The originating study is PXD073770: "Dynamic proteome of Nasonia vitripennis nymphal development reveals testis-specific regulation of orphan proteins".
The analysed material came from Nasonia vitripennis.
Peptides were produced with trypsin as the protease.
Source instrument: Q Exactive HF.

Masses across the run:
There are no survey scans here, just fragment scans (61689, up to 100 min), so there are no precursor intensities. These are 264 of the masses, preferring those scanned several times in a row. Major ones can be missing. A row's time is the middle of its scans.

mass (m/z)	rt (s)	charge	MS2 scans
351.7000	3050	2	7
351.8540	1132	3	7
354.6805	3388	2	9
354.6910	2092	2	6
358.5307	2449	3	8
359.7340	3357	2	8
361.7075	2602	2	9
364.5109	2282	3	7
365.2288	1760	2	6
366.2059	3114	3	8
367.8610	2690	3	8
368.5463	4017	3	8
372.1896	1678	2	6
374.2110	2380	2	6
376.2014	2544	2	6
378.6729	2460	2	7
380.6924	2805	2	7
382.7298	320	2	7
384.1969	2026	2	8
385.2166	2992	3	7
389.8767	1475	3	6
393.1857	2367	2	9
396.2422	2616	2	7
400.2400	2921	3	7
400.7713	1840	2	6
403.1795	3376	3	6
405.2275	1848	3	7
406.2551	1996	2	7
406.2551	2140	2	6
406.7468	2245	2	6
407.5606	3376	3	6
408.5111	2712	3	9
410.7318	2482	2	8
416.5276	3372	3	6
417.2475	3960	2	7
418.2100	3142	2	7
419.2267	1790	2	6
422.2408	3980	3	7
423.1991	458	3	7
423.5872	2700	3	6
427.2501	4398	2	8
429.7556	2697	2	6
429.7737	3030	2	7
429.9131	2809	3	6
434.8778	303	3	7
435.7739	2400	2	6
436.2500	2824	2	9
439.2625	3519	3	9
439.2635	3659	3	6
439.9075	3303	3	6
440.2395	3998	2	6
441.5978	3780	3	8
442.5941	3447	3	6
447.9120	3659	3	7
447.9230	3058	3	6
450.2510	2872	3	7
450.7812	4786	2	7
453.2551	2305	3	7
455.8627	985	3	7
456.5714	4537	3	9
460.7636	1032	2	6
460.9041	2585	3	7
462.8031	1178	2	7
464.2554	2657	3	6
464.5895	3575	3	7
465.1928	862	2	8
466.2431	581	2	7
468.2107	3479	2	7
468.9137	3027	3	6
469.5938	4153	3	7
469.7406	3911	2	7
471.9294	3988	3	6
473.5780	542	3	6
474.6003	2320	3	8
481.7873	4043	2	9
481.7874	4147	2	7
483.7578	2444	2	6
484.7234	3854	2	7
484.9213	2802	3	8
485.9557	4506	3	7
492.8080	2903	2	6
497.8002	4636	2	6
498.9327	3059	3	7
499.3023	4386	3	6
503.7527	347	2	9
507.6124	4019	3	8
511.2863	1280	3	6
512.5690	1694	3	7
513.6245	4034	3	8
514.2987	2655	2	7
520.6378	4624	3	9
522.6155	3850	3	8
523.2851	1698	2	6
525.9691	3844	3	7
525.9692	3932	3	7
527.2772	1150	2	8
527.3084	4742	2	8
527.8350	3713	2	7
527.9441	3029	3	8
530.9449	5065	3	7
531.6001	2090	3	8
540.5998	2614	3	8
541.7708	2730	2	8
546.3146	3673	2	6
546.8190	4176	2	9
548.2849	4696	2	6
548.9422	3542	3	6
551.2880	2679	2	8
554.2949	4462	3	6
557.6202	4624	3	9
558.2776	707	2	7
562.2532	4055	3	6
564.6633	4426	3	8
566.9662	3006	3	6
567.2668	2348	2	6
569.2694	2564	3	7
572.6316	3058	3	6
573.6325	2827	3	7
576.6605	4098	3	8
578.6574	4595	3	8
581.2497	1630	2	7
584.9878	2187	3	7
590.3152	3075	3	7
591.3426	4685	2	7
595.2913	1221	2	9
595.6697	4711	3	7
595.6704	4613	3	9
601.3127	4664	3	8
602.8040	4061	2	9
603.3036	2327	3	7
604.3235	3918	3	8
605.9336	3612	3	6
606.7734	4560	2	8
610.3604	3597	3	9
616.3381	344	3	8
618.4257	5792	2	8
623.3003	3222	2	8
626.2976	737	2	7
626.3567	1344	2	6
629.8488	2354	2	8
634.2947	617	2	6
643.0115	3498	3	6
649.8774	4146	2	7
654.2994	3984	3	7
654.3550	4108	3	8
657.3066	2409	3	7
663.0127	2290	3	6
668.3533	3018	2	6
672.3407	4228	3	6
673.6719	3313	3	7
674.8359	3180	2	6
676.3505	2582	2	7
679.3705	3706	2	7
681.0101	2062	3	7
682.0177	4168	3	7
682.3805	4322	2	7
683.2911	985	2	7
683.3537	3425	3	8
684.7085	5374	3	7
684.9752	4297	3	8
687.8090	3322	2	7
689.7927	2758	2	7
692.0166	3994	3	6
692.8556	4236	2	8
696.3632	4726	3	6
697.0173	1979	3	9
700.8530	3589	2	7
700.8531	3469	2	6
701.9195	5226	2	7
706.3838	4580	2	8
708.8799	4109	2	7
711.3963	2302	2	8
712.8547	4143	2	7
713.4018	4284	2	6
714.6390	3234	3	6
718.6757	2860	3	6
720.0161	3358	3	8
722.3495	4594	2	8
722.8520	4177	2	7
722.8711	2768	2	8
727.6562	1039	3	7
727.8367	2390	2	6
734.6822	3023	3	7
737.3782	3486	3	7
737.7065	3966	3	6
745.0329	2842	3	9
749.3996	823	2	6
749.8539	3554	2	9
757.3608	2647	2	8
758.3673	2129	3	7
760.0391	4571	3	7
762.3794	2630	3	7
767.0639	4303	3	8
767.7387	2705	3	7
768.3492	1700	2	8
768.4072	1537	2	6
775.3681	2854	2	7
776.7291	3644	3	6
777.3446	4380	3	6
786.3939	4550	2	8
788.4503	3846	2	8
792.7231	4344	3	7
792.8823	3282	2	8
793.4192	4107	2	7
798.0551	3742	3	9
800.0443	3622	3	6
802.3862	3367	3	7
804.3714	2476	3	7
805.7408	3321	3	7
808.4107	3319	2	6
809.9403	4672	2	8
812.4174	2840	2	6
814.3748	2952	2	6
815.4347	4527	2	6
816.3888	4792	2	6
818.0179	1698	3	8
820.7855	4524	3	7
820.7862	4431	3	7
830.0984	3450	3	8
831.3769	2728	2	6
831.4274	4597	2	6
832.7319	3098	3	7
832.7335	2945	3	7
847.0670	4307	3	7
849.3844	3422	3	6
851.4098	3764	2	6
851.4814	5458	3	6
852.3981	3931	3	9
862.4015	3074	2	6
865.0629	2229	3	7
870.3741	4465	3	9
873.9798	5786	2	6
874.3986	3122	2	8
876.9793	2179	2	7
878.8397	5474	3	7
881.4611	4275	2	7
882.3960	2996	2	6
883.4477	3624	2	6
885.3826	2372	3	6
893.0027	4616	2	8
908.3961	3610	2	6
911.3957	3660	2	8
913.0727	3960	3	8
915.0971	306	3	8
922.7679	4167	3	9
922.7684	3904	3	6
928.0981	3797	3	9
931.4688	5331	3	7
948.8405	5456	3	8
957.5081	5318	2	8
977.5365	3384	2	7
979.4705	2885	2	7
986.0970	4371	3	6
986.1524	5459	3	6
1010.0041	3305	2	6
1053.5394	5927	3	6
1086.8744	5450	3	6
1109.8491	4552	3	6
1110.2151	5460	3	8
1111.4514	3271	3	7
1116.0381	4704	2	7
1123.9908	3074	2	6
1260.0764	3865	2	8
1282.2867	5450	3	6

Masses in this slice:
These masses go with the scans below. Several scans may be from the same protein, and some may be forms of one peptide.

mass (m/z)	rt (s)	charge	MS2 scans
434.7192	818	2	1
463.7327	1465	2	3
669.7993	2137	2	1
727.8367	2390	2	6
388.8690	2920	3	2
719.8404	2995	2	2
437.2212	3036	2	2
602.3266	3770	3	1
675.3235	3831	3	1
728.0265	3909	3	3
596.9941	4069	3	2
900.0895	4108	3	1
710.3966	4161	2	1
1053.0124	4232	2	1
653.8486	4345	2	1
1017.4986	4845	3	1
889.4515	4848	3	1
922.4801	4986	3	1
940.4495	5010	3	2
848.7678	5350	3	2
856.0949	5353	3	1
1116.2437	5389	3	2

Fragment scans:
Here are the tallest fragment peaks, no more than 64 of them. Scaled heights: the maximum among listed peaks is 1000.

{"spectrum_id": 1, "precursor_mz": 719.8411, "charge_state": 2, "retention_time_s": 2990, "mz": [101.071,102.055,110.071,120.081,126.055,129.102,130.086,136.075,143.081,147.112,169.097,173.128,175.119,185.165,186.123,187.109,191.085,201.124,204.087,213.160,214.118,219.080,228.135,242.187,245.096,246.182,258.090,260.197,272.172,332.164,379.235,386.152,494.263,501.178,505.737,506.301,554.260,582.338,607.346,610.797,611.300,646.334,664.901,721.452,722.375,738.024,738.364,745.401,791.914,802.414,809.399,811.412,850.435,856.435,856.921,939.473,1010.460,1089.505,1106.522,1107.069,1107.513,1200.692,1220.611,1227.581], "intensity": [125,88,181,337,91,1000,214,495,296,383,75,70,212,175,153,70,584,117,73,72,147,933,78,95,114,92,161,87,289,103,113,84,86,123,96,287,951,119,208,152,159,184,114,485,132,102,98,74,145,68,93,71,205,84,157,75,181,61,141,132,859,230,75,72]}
Hits:
- SMLPC(cam)QDTPYVK (99%)
Source protein: Leukotriene A(4) hydrolase (A0A7M7G9D0)
Peaks accounted for: imm Q 101.071 | y1-H2O 129.102 | y1-NH3 130.086 | imm Y 136.075 | y1 147.112 | a2 191.085 | b2 219.080 | y2 246.182 | int(PC(cam)) 258.090 | b3 332.164 | int(PC(cam)Q) 386.152 | int(PC(cam)QD) 501.178 | y8++ 505.737 | y4 506.301 | y9++ 554.260 | y5 607.346 | y10++ 610.797 | y10++ isotope 611.300 | y6 722.375 | y7 850.435 | y8 1010.460 | y9-H2O 1089.505 | y9 1107.513 | y10 1220.611

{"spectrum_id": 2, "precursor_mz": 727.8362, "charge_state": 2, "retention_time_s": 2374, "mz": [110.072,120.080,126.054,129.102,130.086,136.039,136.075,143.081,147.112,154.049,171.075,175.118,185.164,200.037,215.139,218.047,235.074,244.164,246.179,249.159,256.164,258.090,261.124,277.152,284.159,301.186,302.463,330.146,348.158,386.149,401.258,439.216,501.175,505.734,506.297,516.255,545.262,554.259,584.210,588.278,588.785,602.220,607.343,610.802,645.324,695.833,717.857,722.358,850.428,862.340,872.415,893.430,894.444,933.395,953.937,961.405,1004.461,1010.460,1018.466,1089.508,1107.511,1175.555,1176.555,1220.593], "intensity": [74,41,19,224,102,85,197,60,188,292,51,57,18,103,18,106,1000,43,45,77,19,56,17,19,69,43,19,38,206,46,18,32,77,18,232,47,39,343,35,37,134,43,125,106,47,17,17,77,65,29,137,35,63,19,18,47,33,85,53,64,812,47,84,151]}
Against scan 1, this peptide measures about 15.99 Da heavier. Recurring here: that scan's y5, y7, y8, y8++, y9, y9++, y10 and y10++. Shifted by that mass: scan 1's b2 to 235.074, b3 to 348.158.
Hits:
- SM(ox)LPC(cam)QDTPYVK (99%)
Source protein: Leukotriene A(4) hydrolase (A0A7M7G9D0)
Peaks accounted for: y1-H2O 129.102 | y1-NH3 130.086 | imm Y 136.075 | y1 147.112 | b2-CH4SO 171.075 | b2 235.074 | y2 246.179 | int(PC(cam)) 258.090 | int(M(ox)L) 261.124 | b3-CH4SO 284.159 | b3-H2O 330.146 | b3 348.158 | int(PC(cam)Q) 386.149 | int(PC(cam)QD) 501.175 | y8++ 505.734 | y4 506.297 | y9++ 554.259 | int(PC(cam)QDT) 602.220 | y5 607.343 | y10++ 610.802 | precursor-CH4SO++ 695.833 | y7 850.428 | y8 1010.460 | y9-H2O 1089.508 | y9 1107.511 | y10 1220.593

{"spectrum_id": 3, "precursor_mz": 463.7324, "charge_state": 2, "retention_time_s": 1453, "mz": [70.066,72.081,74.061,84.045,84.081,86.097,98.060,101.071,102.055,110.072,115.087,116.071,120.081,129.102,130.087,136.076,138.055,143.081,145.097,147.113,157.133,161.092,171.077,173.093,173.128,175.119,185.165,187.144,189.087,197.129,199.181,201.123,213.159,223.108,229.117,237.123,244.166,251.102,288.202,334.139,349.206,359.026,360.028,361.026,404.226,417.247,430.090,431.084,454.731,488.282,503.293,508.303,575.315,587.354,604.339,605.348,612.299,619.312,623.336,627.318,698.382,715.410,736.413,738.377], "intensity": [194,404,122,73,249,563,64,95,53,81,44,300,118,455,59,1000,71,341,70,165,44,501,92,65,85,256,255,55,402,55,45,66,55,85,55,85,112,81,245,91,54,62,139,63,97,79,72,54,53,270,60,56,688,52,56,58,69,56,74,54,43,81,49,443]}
Hits:
- STYSAEIR (99%)
Source protein: Leukotriene A(4) hydrolase (A0A7M7G9D0)
Peaks accounted for: imm T 74.061 | imm E-H2O 84.045 | imm L/I 86.097 | imm E 102.055 | imm Y 136.076 | a2 161.092 | b2-H2O 171.077 | y1 175.119 | b2 189.087 | int(YS-CO) 223.108 | int(YS) 251.102 | y2 288.202 | b3-H2O 334.139 | y3 417.247 | precursor-H2O++ 454.731 | y4 488.282 | y5 575.315 | y6 738.377
Probable co-eluting peptide: KPVGDDVATVTQR (3+, m/z 462.58): y3 404.226 | y4 503.293 | y5 604.339 | b6 612.299

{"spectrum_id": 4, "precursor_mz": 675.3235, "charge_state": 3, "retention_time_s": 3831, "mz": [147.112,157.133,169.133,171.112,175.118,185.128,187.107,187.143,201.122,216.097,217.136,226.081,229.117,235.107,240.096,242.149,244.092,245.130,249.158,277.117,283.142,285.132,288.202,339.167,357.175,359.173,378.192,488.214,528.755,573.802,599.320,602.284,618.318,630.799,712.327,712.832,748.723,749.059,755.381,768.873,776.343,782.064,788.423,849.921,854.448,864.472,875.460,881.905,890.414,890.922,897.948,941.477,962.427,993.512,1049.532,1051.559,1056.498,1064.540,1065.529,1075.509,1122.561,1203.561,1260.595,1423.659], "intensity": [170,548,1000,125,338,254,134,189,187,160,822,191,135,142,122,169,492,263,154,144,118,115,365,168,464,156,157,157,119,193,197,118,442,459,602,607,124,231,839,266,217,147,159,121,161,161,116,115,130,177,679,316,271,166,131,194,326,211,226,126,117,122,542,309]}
Hits:
- LMNELYGFDSVHNSEIR (99%)
Source protein: Leukotriene A(4) hydrolase (A0A7M7G9D0)
Peaks accounted for: y1 175.118 | int(SV) 187.107 | int(NE-CO) 216.097 | a2 217.136 | int(NE-H2O) 226.081 | int(NE) 244.092 | b2 245.130 | y2 288.202 | int(NEL-H2O) 339.167 | int(NEL) 357.175 | b3 359.173 | y6++ 378.192 | b4 488.214 | y9++ 528.755 | y10++ 602.284 | y5 618.318 | y11++ 630.799 | y12++ 712.327 | y12++ isotope 712.832 | y6 755.381 | y13++ 768.873 | y7 854.448 | y15-NH3++ 881.905 | y15++ 890.414 | y15++ isotope 890.922 | y8 941.477 | y9 1056.498 | y10 1203.561 | y11 1260.595 | y12 1423.659

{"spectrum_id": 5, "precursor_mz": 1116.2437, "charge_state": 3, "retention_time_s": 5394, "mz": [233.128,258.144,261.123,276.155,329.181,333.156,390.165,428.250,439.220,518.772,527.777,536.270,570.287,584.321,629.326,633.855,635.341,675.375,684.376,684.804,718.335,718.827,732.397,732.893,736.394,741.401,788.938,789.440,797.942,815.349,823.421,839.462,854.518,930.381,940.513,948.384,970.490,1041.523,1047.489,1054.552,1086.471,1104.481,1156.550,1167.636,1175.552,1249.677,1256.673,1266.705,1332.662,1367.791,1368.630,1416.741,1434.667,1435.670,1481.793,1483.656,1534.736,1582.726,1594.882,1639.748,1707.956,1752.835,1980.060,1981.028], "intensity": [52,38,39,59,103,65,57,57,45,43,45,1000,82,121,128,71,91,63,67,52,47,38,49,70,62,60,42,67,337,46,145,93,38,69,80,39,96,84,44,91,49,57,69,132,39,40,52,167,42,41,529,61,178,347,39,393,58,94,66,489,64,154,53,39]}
Hits:
- TLGDKNPLTNLVTNLIGVDPDDAFSTVPYEK (99%)
Source protein: Leukotriene A(4) hydrolase (A0A7M7G9D0)
Peaks accounted for: int(PY-CO) 233.128 | b5++ 258.144 | int(PY) 261.123 | y2 276.155 | int(LTN) 329.181 | int(PYE) 390.165 | int(TNLV) 428.250 | y3 439.220 | b10-H2O++ 518.772 | b10++ 527.777 | y4 536.270 | b11++ 584.321 | b6 629.326 | b12++ 633.855 | y5 635.341 | b13-H2O++ 675.375 | b13++ 684.376 | b14-H2O++ 732.397 | b14-NH3++ 732.893 | y6 736.394 | b14++ 741.401 | b15-H2O++ 788.938 | b15-H2O++ isotope 789.440 | b15++ 797.942 | y7 823.421 | b8 839.462 | b9 940.513 | y8 970.490 | y9 1041.523 | b10 1054.552 | y10 1156.550 | b11 1167.636 | b12-NH3 1249.677 | b12 1266.705 | y12 1368.630 | b14 1481.793 | y13 1483.656 | y14 1582.726 | b15 1594.882 | y15 1639.748 | b16 1707.956 | y16 1752.835

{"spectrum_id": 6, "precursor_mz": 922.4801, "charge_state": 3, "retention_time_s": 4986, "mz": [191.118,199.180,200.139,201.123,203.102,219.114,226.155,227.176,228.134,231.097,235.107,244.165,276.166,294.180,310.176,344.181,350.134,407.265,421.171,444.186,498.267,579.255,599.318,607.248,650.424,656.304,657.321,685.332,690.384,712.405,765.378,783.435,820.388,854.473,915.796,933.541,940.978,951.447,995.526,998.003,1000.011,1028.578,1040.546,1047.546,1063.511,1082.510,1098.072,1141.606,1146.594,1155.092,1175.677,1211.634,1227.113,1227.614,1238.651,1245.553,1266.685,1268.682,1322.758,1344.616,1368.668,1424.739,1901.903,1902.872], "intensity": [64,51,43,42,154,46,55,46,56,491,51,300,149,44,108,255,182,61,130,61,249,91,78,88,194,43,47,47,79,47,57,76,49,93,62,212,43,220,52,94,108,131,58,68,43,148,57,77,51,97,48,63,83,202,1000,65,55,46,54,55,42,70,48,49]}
Hits:
- TEILNTVNWDAWFNKPGEPPVIPK (99%)
Source protein: Leukotriene A(4) hydrolase (A0A7M7G9D0)
Peaks accounted for: a2 203.102 | y2-H2O 226.155 | b2 231.097 | y2 244.165 | int(PPV) 294.180 | b3 344.181 | int(PPVI) 407.265 | y6 650.424 | y9 933.541 | y16++ 940.978 | y17++ 998.003 | y18++ 1047.546 | y19++ 1098.072 | y20++ 1155.092 | y11 1175.677 | y21++ 1211.634 | y12 1322.758

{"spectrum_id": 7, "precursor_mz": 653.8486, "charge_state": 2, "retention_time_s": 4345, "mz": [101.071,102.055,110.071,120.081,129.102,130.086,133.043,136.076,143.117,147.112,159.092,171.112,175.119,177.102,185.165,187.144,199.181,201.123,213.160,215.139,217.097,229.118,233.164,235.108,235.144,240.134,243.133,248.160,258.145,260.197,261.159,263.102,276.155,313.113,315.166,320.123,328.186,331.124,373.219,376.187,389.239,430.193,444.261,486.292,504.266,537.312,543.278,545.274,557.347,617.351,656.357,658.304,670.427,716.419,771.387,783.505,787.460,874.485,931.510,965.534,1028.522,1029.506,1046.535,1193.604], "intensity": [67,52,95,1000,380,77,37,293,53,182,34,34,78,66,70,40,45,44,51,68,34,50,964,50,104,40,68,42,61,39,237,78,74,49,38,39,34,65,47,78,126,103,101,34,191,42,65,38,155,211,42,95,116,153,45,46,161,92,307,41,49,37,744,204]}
Hits:
- IFDGSAVLDIEK (99%)
Source protein: Leukotriene A(4) hydrolase (A0A7M7G9D0)
Peaks accounted for: imm E 102.055 | imm F 120.081 | y1-H2O 129.102 | y1-NH3 130.086 | int(AV-CO) 143.117 | y1 147.112 | int(AV) 171.112 | int(VL-CO) 185.165 | int(LD-CO) 201.123 | int(VL) 213.160 | int(IE-CO) 215.139 | int(LD) 229.118 | a2 233.164 | int(FD-CO) 235.108 | int(IE) 243.133 | y2-H2O 258.145 | b2 261.159 | int(FD) 263.102 | y2 276.155 | int(GSAV) 315.166 | int(FDG) 320.123 | int(VLD) 328.186 | int(DGSA) 331.124 | b3 376.187 | y3 389.239 | y4 504.266 | y5 617.351 | y6 716.419 | y7 787.460 | y8 874.485 | y9 931.510 | y10-H2O 1028.522 | y10-NH3 1029.506 | y10 1046.535 | y11 1193.604

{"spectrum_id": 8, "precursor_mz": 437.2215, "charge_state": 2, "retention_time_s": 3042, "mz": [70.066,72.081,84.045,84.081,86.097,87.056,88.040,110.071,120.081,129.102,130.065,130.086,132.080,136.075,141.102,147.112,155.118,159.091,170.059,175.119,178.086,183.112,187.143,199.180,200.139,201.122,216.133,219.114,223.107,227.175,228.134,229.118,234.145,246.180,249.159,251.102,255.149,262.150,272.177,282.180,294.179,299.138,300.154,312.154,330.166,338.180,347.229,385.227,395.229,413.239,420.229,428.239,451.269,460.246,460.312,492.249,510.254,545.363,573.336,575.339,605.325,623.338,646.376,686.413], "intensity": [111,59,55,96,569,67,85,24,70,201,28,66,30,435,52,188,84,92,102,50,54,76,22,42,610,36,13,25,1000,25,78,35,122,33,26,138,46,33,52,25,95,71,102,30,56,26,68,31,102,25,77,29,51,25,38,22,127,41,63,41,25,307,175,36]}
Hits:
- SYLDTFK (99%)
Source protein: Leukotriene A(4) hydrolase (A0A7M7G9D0)
Peaks accounted for: imm K-NH3 84.081 | imm L/I 86.097 | imm D 88.040 | imm F 120.081 | y1-H2O 129.102 | y1-NH3 130.086 | imm Y 136.075 | y1 147.112 | int(LD-CO) 201.122 | a2 223.107 | int(LD) 229.118 | b2 251.102 | y2 294.179 | int(LDT-H2O) 312.154 | int(LDT) 330.166 | y3 395.229 | y4-H2O 492.249 | y4 510.254 | y5-H2O 605.325 | y5 623.338
Probable co-eluting peptide: NIADIISK (2+, m/z 437.26): b2 228.134 | y2 234.145 | y3 347.229 | y4 460.312 | y5 575.339 | y6 646.376

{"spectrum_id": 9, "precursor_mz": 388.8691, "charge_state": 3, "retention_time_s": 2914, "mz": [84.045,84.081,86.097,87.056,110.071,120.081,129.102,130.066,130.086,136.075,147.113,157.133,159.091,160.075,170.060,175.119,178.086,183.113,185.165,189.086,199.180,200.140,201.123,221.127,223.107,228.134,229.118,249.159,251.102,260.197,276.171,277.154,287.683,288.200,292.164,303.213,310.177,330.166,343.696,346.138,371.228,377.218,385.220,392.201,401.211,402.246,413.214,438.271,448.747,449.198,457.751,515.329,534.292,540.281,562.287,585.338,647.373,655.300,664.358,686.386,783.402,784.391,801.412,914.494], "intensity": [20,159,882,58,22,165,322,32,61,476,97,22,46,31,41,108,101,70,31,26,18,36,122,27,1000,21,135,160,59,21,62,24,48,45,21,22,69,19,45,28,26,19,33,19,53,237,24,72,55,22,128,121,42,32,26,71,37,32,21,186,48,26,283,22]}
Against scan 8, this peptide measures about 291.16 Da heavier. Recurring here: scan 8's b2 and y1. Moved by the same mass: that scan's y2 to 585.338 (y4 here), y3 to 686.386 (y5 here), y4 to 801.412 (y6 here), y5 to 914.494 (y7 here).
Hits:
- SYLDTFKYK (99%)
Source protein: Leukotriene A(4) hydrolase (A0A7M7G9D0)
Peaks accounted for: imm K-NH3 84.081 | imm L/I 86.097 | imm F 120.081 | y1-H2O 129.102 | y1-NH3 130.086 | imm Y 136.075 | y1 147.113 | int(LD-CO) 201.123 | a2 223.107 | int(LD) 229.118 | int(YL-CO) 249.159 | b2 251.102 | int(FK) 276.171 | int(YL) 277.154 | y2-H2O 292.164 | y2 310.177 | int(LDT) 330.166 | y5++ 343.696 | int(TFK) 377.218 | y6-H2O++ 392.201 | y6++ 401.211 | y3 438.271 | y7-H2O++ 448.747 | y7++ 457.751 | int(TFKY) 540.281 | y4 585.338 | y5 686.386 | y6-H2O 783.402 | y6-NH3 784.391 | y6 801.412 | y7 914.494
Probable co-eluting peptide: IKEYLINIR (3+, m/z 387.90): y1 175.119 | y2 288.200 | b3 371.228 | y3 402.246 | y4 515.329 | b4 534.292 | b5 647.373

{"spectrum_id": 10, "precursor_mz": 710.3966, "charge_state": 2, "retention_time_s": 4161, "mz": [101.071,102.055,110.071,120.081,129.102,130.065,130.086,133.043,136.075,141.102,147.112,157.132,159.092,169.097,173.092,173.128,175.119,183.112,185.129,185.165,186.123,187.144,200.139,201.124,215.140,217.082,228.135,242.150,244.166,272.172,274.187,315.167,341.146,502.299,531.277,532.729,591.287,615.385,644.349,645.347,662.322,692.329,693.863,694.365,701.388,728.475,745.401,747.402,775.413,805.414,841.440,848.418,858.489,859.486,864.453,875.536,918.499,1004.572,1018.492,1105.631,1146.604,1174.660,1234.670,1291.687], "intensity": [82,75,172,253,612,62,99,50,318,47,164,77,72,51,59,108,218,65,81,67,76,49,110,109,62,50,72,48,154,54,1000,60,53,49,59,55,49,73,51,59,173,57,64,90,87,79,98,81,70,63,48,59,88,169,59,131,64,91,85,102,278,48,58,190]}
Hits:
- KGETEFLLLDVR (99%)
Source protein: Leukotriene A(4) hydrolase (A0A7M7G9D0)
Peaks accounted for: imm E 102.055 | imm F 120.081 | b2-NH3 169.097 | y1 175.119 | b2 186.123 | y2 274.187 | b3 315.167 | y4 502.299 | y5 615.385 | b6 692.329 | precursor-H2O++ 701.388 | y6 728.475 | b7 805.414 | y7 875.536 | b8 918.499 | y8 1004.572 | y9 1105.631 | b10 1146.604 | y10 1234.670 | y11 1291.687

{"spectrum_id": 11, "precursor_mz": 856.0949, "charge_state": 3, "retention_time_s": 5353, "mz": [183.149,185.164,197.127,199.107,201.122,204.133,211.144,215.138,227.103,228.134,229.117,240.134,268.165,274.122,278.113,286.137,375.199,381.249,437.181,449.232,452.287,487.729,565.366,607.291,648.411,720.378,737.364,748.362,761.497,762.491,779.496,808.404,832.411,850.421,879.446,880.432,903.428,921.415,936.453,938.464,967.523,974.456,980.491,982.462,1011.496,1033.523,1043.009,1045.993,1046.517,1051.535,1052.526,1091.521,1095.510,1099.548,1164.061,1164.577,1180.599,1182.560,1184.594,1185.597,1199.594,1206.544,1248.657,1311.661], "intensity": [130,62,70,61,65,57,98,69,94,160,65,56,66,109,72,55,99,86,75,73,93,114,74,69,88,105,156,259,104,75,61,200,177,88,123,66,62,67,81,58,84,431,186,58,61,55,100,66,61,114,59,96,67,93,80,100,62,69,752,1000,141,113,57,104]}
Hits:
- APAELNVLMSAIKDGIEEVDNSTK with a sodium ion in place of a proton (+21.982 Da); the site is not settled (40%)
Source protein: Leukotriene A(4) hydrolase (A0A7M7G9D0), if the peptide is right
Peaks accounted for: b3 240.134 | y5-NH3++ 274.122 | y4 449.232 | y23+++ 832.411 | precursor-NH3+++ 850.421 | b17-NH3++ 879.446 | y8 921.415 | y17++ 936.453 | y19++ 1043.009 | y10 1091.521 | y20++ 1099.548 | y21++ 1164.061 | y22++ 1199.594

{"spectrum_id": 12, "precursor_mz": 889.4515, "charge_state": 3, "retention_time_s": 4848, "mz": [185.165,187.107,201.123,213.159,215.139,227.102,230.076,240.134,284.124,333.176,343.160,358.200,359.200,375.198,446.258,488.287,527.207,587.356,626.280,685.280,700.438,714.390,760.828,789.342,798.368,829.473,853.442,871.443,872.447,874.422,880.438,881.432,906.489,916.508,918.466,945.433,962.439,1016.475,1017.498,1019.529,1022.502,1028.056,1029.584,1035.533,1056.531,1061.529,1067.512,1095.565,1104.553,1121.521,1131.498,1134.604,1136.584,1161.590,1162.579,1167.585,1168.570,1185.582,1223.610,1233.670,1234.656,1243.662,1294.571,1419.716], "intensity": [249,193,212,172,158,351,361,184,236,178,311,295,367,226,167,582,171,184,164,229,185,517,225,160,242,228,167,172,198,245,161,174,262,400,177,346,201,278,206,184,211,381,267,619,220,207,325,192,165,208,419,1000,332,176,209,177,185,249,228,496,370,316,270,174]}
Hits:
- NDLNSWTSNQKEAFLSELVLNNK picked at isotope +2 (90%)
Source protein: Leukotriene A(4) hydrolase (A0A7M7G9D0)
Peaks accounted for: b2 230.076 | b3 343.160 | y3 375.198 | y4 488.287 | b5-NH3 527.207 | y5 587.356 | y6 700.438 | y7 829.473 | y8 916.508 | y9 1029.584 | y19-H2O++ 1095.565 | y19++ 1104.553 | b20-H2O++ 1136.584 | y20++ 1161.590

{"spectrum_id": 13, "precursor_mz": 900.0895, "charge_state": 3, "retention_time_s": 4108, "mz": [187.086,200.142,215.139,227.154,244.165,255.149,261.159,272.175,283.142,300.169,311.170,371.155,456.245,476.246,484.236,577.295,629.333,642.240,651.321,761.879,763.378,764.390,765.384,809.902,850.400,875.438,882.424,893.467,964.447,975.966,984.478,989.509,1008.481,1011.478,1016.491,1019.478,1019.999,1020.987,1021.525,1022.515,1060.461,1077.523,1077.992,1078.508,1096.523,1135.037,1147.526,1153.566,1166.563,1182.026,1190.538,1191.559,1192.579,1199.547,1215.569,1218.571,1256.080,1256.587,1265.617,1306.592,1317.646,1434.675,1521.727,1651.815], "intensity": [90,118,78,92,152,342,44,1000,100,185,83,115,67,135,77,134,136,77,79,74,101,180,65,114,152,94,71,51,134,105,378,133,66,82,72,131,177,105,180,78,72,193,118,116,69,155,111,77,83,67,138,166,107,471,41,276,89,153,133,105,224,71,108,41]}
Hits:
- WIEDDAPTTFSKNDLNSWTSNQK picked at isotope +1 (99%)
Source protein: Leukotriene A(4) hydrolase (A0A7M7G9D0)
Peaks accounted for: a2 272.175 | b2 300.169 | y4 476.246 | y5 577.295 | y6 763.378 | y7 850.400 | y8 964.447 | y17-NH3++ 975.966 | y17++ 984.478 | y18-NH3++ 1011.478 | y18++ 1019.999 | y9 1077.523 | y20++ 1135.037 | y21-H2O++ 1190.538 | y10 1192.579 | y21++ 1199.547 | y22++ 1256.080 | y22++ isotope 1256.587 | y11 1306.592 | y12 1434.675 | y13 1521.727

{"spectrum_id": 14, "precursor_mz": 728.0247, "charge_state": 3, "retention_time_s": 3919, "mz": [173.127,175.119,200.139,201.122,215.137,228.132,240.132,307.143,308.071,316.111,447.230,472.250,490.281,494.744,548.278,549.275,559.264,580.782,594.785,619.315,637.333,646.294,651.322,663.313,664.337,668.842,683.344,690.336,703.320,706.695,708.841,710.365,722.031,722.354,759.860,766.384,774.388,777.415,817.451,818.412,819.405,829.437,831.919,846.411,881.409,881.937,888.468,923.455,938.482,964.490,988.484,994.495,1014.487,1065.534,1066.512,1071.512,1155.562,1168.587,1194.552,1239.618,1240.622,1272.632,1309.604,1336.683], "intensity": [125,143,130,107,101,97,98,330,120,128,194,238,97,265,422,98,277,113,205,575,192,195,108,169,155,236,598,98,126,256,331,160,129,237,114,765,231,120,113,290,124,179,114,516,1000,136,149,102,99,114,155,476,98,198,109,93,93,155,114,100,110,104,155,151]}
Hits:
- SRWESKVDEALDFATSQGR (99%)
Source protein: Leukotriene A(4) hydrolase (A0A7M7G9D0)
Peaks accounted for: y1 175.119 | int(DEA) 316.111 | y4 447.230 | b8++ 494.744 | y5 548.278 | b4 559.264 | b10++ 594.785 | y6 619.315 | b5 646.294 | b11++ 651.322 | b12++ 708.841 | y7 766.384 | b6 774.388 | y8 881.409 | b8 988.484 | y9 994.495 | y10 1065.534 | y12 1309.604

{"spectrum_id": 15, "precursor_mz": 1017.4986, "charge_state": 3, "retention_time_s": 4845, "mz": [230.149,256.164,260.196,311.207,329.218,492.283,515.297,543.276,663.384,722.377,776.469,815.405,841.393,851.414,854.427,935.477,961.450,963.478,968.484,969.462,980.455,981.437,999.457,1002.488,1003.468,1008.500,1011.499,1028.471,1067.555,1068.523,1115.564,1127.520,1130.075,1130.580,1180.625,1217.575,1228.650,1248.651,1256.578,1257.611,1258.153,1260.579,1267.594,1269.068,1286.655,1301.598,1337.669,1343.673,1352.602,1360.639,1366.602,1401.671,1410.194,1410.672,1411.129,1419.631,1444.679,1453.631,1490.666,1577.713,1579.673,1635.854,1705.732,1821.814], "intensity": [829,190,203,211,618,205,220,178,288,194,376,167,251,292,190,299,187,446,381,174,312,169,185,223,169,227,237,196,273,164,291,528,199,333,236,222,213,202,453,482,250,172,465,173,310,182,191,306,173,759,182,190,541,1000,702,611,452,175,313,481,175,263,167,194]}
Hits:
- TKVWTEQELLDKSAYEFEETETMLK picked at isotope +2 (99%)
Source protein: Leukotriene A(4) hydrolase (A0A7M7G9D0)
Peaks accounted for: b2 230.149 | y2 260.196 | b3-H2O 311.207 | b3 329.218 | y4 492.283 | b4 515.297 | y6 722.377 | y7 851.414 | y8 980.455 | b8 1002.488 | b9 1115.564 | y9 1127.520 | b10 1228.650 | y10 1256.578 | y21++ 1267.594 | b11 1343.673 | y22++ 1360.639 | y23-NH3++ 1401.671 | y11 1419.631 | y12 1490.666 | y13 1577.713

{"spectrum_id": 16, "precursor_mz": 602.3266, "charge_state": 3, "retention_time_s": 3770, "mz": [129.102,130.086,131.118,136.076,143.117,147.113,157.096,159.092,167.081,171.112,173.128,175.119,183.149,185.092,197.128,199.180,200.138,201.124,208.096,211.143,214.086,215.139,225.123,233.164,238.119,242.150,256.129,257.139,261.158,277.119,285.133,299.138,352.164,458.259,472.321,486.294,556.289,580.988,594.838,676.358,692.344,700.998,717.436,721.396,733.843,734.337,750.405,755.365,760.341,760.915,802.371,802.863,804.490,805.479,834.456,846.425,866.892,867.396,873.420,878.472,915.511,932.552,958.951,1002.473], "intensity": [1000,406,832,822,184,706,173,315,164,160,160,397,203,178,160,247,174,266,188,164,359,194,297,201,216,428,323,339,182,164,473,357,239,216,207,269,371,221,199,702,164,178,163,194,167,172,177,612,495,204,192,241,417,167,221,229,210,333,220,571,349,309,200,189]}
Hits:
- HFSALM(ox)GLQSLKDTIK (99%)
Source protein: Leukotriene A(4) hydrolase (A0A7M7G9D0)
Peaks accounted for: y1-H2O 129.102 | y1-NH3 130.086 | y1 147.113 | a2 257.139 | b2 285.133 | b6++ 352.164 | y4-H2O 458.259 | b5 556.289 | precursor-CH4SO+++ 580.988 | b7 760.341 | y14++ 760.915 | y7 804.490 | y15++ 834.456 | b8 873.420 | y8-NH3 915.511 | y8 932.552

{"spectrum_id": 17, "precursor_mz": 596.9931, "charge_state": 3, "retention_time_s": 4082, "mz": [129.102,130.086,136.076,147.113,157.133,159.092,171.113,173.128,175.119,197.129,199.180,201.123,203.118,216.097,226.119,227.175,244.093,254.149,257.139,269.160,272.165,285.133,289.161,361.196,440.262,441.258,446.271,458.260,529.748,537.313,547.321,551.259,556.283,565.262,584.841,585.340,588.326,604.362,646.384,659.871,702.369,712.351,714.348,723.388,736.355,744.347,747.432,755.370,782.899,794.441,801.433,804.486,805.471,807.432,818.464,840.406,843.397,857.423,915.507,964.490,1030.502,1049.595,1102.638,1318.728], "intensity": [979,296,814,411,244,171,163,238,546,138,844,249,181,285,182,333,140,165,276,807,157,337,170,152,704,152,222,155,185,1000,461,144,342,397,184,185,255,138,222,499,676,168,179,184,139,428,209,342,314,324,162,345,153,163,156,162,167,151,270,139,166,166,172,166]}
Relative to scan 16, the neutral mass is about 16.00 Da lighter. Shared peaks include scan 16's b2, b5, y1 and y7. Moved by the same mass: scan 16's b7 to 744.347, b8 to 857.423.
Hits:
- HFSALMGLQSLKDTIK (99%)
Source protein: Leukotriene A(4) hydrolase (A0A7M7G9D0)
Peaks accounted for: y1-H2O 129.102 | y1-NH3 130.086 | y1 147.113 | a2 257.139 | b2 285.133 | y4-H2O 458.260 | b5 556.283 | y5 604.362 | b7 744.347 | y7 804.486 | b8 857.423 | y8-NH3 915.507 | y10 1102.638

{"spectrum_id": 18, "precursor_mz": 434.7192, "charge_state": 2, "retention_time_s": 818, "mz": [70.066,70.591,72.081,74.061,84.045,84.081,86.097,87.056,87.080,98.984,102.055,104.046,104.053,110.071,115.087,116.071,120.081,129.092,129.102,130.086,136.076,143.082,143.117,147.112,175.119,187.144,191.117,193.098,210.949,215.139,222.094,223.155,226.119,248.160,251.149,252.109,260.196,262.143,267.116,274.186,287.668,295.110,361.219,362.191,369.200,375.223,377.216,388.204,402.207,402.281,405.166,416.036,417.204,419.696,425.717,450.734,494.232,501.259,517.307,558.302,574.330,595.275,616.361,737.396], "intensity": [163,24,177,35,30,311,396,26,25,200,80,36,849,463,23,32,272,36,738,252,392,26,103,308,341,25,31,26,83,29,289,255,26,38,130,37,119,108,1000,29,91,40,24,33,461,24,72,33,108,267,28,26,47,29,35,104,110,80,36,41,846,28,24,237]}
Hits:
- MYGDKVR (99%)
Source protein: Leukotriene A(4) hydrolase (A0A7M7G9D0)
Peaks accounted for: imm V 72.081 | imm K-NH3 84.081 | imm M 104.053 | imm Y 136.076 | y1 175.119 | a2 267.116 | y2 274.186 | y5++ 287.668 | b2 295.110 | y6++ 369.200 | y3 402.281 | precursor-H2O++ 425.717 | y4 517.307 | y5 574.330 | y6 737.396

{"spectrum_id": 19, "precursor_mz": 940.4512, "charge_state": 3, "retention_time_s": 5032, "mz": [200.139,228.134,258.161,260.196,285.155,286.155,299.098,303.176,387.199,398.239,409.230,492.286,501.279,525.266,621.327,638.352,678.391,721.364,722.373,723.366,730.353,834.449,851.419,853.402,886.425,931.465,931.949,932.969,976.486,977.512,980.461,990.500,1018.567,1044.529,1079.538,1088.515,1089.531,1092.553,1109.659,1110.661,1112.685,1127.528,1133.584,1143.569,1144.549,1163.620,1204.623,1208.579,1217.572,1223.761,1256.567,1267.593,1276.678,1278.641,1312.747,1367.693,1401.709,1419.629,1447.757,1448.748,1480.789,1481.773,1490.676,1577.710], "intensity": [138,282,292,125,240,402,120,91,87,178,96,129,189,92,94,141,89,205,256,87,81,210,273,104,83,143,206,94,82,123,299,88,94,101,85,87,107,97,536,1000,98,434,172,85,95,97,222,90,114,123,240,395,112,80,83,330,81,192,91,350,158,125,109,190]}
Hits:
- VWTEQELLDKSAYEFEETETMLK (99%)
Source protein: Leukotriene A(4) hydrolase (A0A7M7G9D0)
Peaks accounted for: a2 258.161 | y2 260.196 | b2 286.155 | b3 387.199 | y4 492.286 | y5 621.327 | y6 722.373 | y7 851.419 | y14++ 853.402 | b7 886.425 | y8 980.461 | y18++ 1088.515 | y9 1127.528 | y10 1256.567 | y21++ 1267.593 | y11 1419.629 | y12 1490.676 | y13 1577.710

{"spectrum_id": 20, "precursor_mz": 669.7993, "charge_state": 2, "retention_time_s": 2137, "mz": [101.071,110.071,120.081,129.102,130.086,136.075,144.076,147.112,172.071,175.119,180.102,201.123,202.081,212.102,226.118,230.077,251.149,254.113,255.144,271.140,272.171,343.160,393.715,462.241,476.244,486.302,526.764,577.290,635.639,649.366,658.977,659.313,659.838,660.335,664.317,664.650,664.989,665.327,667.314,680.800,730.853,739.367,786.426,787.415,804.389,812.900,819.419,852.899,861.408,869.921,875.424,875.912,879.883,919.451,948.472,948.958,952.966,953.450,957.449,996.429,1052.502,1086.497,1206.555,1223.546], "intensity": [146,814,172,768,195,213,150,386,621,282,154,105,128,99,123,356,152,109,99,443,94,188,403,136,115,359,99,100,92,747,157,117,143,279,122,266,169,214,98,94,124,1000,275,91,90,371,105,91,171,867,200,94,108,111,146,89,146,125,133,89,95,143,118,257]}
Hits:
- NDLNSW(diox)TSNQK (35%)
Source protein: Leukotriene A(4) hydrolase (A0A7M7G9D0), if the peptide is right
Peaks accounted for: imm Q 101.071 | y1-H2O 129.102 | y1-NH3 130.086 | y1 147.112 | a2 202.081 | b2 230.077 | b3 343.160 | y4 476.244 | y5 577.290 | y8 996.429

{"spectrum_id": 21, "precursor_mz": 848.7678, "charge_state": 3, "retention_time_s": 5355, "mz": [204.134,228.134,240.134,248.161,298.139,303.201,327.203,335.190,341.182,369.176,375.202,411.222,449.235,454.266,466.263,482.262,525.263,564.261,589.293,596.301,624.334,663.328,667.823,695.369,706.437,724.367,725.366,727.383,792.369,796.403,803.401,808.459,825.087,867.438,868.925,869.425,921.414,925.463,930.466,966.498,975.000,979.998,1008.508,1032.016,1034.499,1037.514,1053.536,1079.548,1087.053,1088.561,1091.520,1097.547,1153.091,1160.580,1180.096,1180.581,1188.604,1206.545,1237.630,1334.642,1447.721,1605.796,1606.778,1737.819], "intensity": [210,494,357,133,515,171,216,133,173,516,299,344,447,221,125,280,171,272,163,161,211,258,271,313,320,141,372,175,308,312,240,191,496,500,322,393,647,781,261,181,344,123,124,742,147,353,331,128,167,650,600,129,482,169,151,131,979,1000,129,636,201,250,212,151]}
Hits:
- APAELNVLMSAIKDGIEEVDNSTK (99%)
Source protein: Leukotriene A(4) hydrolase (A0A7M7G9D0)
Peaks accounted for: int(LN) 228.134 | b3 240.134 | y2 248.161 | int(PAE) 298.139 | int(LNV) 327.203 | y3 335.190 | a4 341.182 | b4 369.176 | int(PAEL) 411.222 | y4 449.235 | a5 454.266 | b5 482.262 | int(PAELN) 525.263 | y5 564.261 | b6 596.301 | int(PAELNV) 624.334 | y6 663.328 | y12++ 667.823 | b7 695.369 | y13++ 724.367 | b14++ 727.383 | y7 792.369 | y15++ 803.401 | b8 808.459 | y23+++ 825.087 | y16++ 868.925 | y16++ isotope 869.425 | y8 921.414 | y17++ 925.463 | y18++ 975.000 | b10-H2O 1008.508 | y19++ 1032.016 | y9 1034.499 | b11-H2O 1079.548 | y20++ 1088.561 | y10 1091.520 | y21++ 1153.091 | y22-NH3++ 1180.096 | y22++ 1188.604 | y11 1206.545 | y12 1334.642 | y13 1447.721 | y15 1605.796

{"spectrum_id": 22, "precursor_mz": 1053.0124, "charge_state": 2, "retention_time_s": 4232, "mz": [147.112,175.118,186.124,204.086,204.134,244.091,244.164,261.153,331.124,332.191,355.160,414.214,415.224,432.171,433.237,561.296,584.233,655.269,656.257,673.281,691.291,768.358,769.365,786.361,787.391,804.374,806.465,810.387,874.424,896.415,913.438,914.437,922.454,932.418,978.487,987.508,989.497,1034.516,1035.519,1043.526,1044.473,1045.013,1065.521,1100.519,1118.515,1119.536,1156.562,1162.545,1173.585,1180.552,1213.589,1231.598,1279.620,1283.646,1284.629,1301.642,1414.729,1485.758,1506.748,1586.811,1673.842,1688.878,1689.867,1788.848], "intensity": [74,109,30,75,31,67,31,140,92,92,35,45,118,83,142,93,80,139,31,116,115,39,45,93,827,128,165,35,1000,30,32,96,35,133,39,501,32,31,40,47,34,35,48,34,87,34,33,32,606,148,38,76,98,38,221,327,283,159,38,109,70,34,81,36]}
Hits:
- TSQDSTALQWLSPEQTAGGK (99%)
Source protein: Leukotriene A(4) hydrolase (A0A7M7G9D0)
Peaks accounted for: y1 147.112 | y2-H2O 186.124 | y2 204.134 | int(QD) 244.091 | y3 261.153 | int(SQD) 331.124 | y4 332.191 | int(PEQ) 355.160 | y5-H2O 415.224 | b4 432.171 | y5 433.237 | y6 561.296 | b7-H2O 673.281 | b7 691.291 | b8-H2O 786.361 | y8 787.391 | b8 804.374 | y9 874.424 | b9 932.418 | y10 987.508 | b10 1118.515 | y11-NH3 1156.562 | y11 1173.585 | b11-H2O 1213.589 | b11 1231.598 | y12-H2O 1283.646 | y12-NH3 1284.629 | y12 1301.642 | y13 1414.729 | y14 1485.758 | y15 1586.811 | y16 1673.842 | y17 1788.848

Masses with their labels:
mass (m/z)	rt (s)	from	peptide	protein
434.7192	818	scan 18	MYGDKVR	Leukotriene A(4) hydrolase (A0A7M7G9D0)
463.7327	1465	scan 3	STYSAEIR	Leukotriene A(4) hydrolase (A0A7M7G9D0)
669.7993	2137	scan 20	NDLNSW(diox)TSNQK (only a guess)	Leukotriene A(4) hydrolase (A0A7M7G9D0), if the peptide is right
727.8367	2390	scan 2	SM(ox)LPC(cam)QDTPYVK	Leukotriene A(4) hydrolase (A0A7M7G9D0)
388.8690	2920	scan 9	SYLDTFKYK	Leukotriene A(4) hydrolase (A0A7M7G9D0)
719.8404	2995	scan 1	SMLPC(cam)QDTPYVK	Leukotriene A(4) hydrolase (A0A7M7G9D0)
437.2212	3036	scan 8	SYLDTFK	Leukotriene A(4) hydrolase (A0A7M7G9D0)
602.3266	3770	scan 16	HFSALM(ox)GLQSLKDTIK	Leukotriene A(4) hydrolase (A0A7M7G9D0)
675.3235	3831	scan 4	LMNELYGFDSVHNSEIR	Leukotriene A(4) hydrolase (A0A7M7G9D0)
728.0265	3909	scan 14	SRWESKVDEALDFATSQGR	Leukotriene A(4) hydrolase (A0A7M7G9D0)
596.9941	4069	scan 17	HFSALMGLQSLKDTIK	Leukotriene A(4) hydrolase (A0A7M7G9D0)
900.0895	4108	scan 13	WIEDDAPTTFSKNDLNSWTSNQK picked at isotope +1	Leukotriene A(4) hydrolase (A0A7M7G9D0)
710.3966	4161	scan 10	KGETEFLLLDVR	Leukotriene A(4) hydrolase (A0A7M7G9D0)
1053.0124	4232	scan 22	TSQDSTALQWLSPEQTAGGK	Leukotriene A(4) hydrolase (A0A7M7G9D0)
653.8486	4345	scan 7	IFDGSAVLDIEK	Leukotriene A(4) hydrolase (A0A7M7G9D0)
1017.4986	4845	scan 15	TKVWTEQELLDKSAYEFEETETMLK picked at isotope +2	Leukotriene A(4) hydrolase (A0A7M7G9D0)
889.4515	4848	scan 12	NDLNSWTSNQKEAFLSELVLNNK picked at isotope +2	Leukotriene A(4) hydrolase (A0A7M7G9D0)
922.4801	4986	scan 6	TEILNTVNWDAWFNKPGEPPVIPK	Leukotriene A(4) hydrolase (A0A7M7G9D0)
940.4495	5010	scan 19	VWTEQELLDKSAYEFEETETMLK	Leukotriene A(4) hydrolase (A0A7M7G9D0)
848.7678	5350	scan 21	APAELNVLMSAIKDGIEEVDNSTK	Leukotriene A(4) hydrolase (A0A7M7G9D0)
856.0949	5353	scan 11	APAELNVLMSAIKDGIEEVDNSTK + a sodium ion in place of a proton (+21.982 Da) (site open) (only a guess)	Leukotriene A(4) hydrolase (A0A7M7G9D0), if the peptide is right
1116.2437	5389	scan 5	TLGDKNPLTNLVTNLIGVDPDDAFSTVPYEK	Leukotriene A(4) hydrolase (A0A7M7G9D0)

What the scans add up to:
- Scans 1, 2, 3, 4, 5, 6, 7, 8, 9, 10, 12, 13, 14, 15, 16, 17, 18, 19, 21 and 22: 18 peptides of Leukotriene A(4) hydrolase (A0A7M7G9D0). These scans cover residues 73-96, 151-170, 185-228, 259-283, 373-426, 450-458, 477-500, 516-550, 559-575 and 585-603 of its 656 residues. Scans 11 and 20 may belong here too.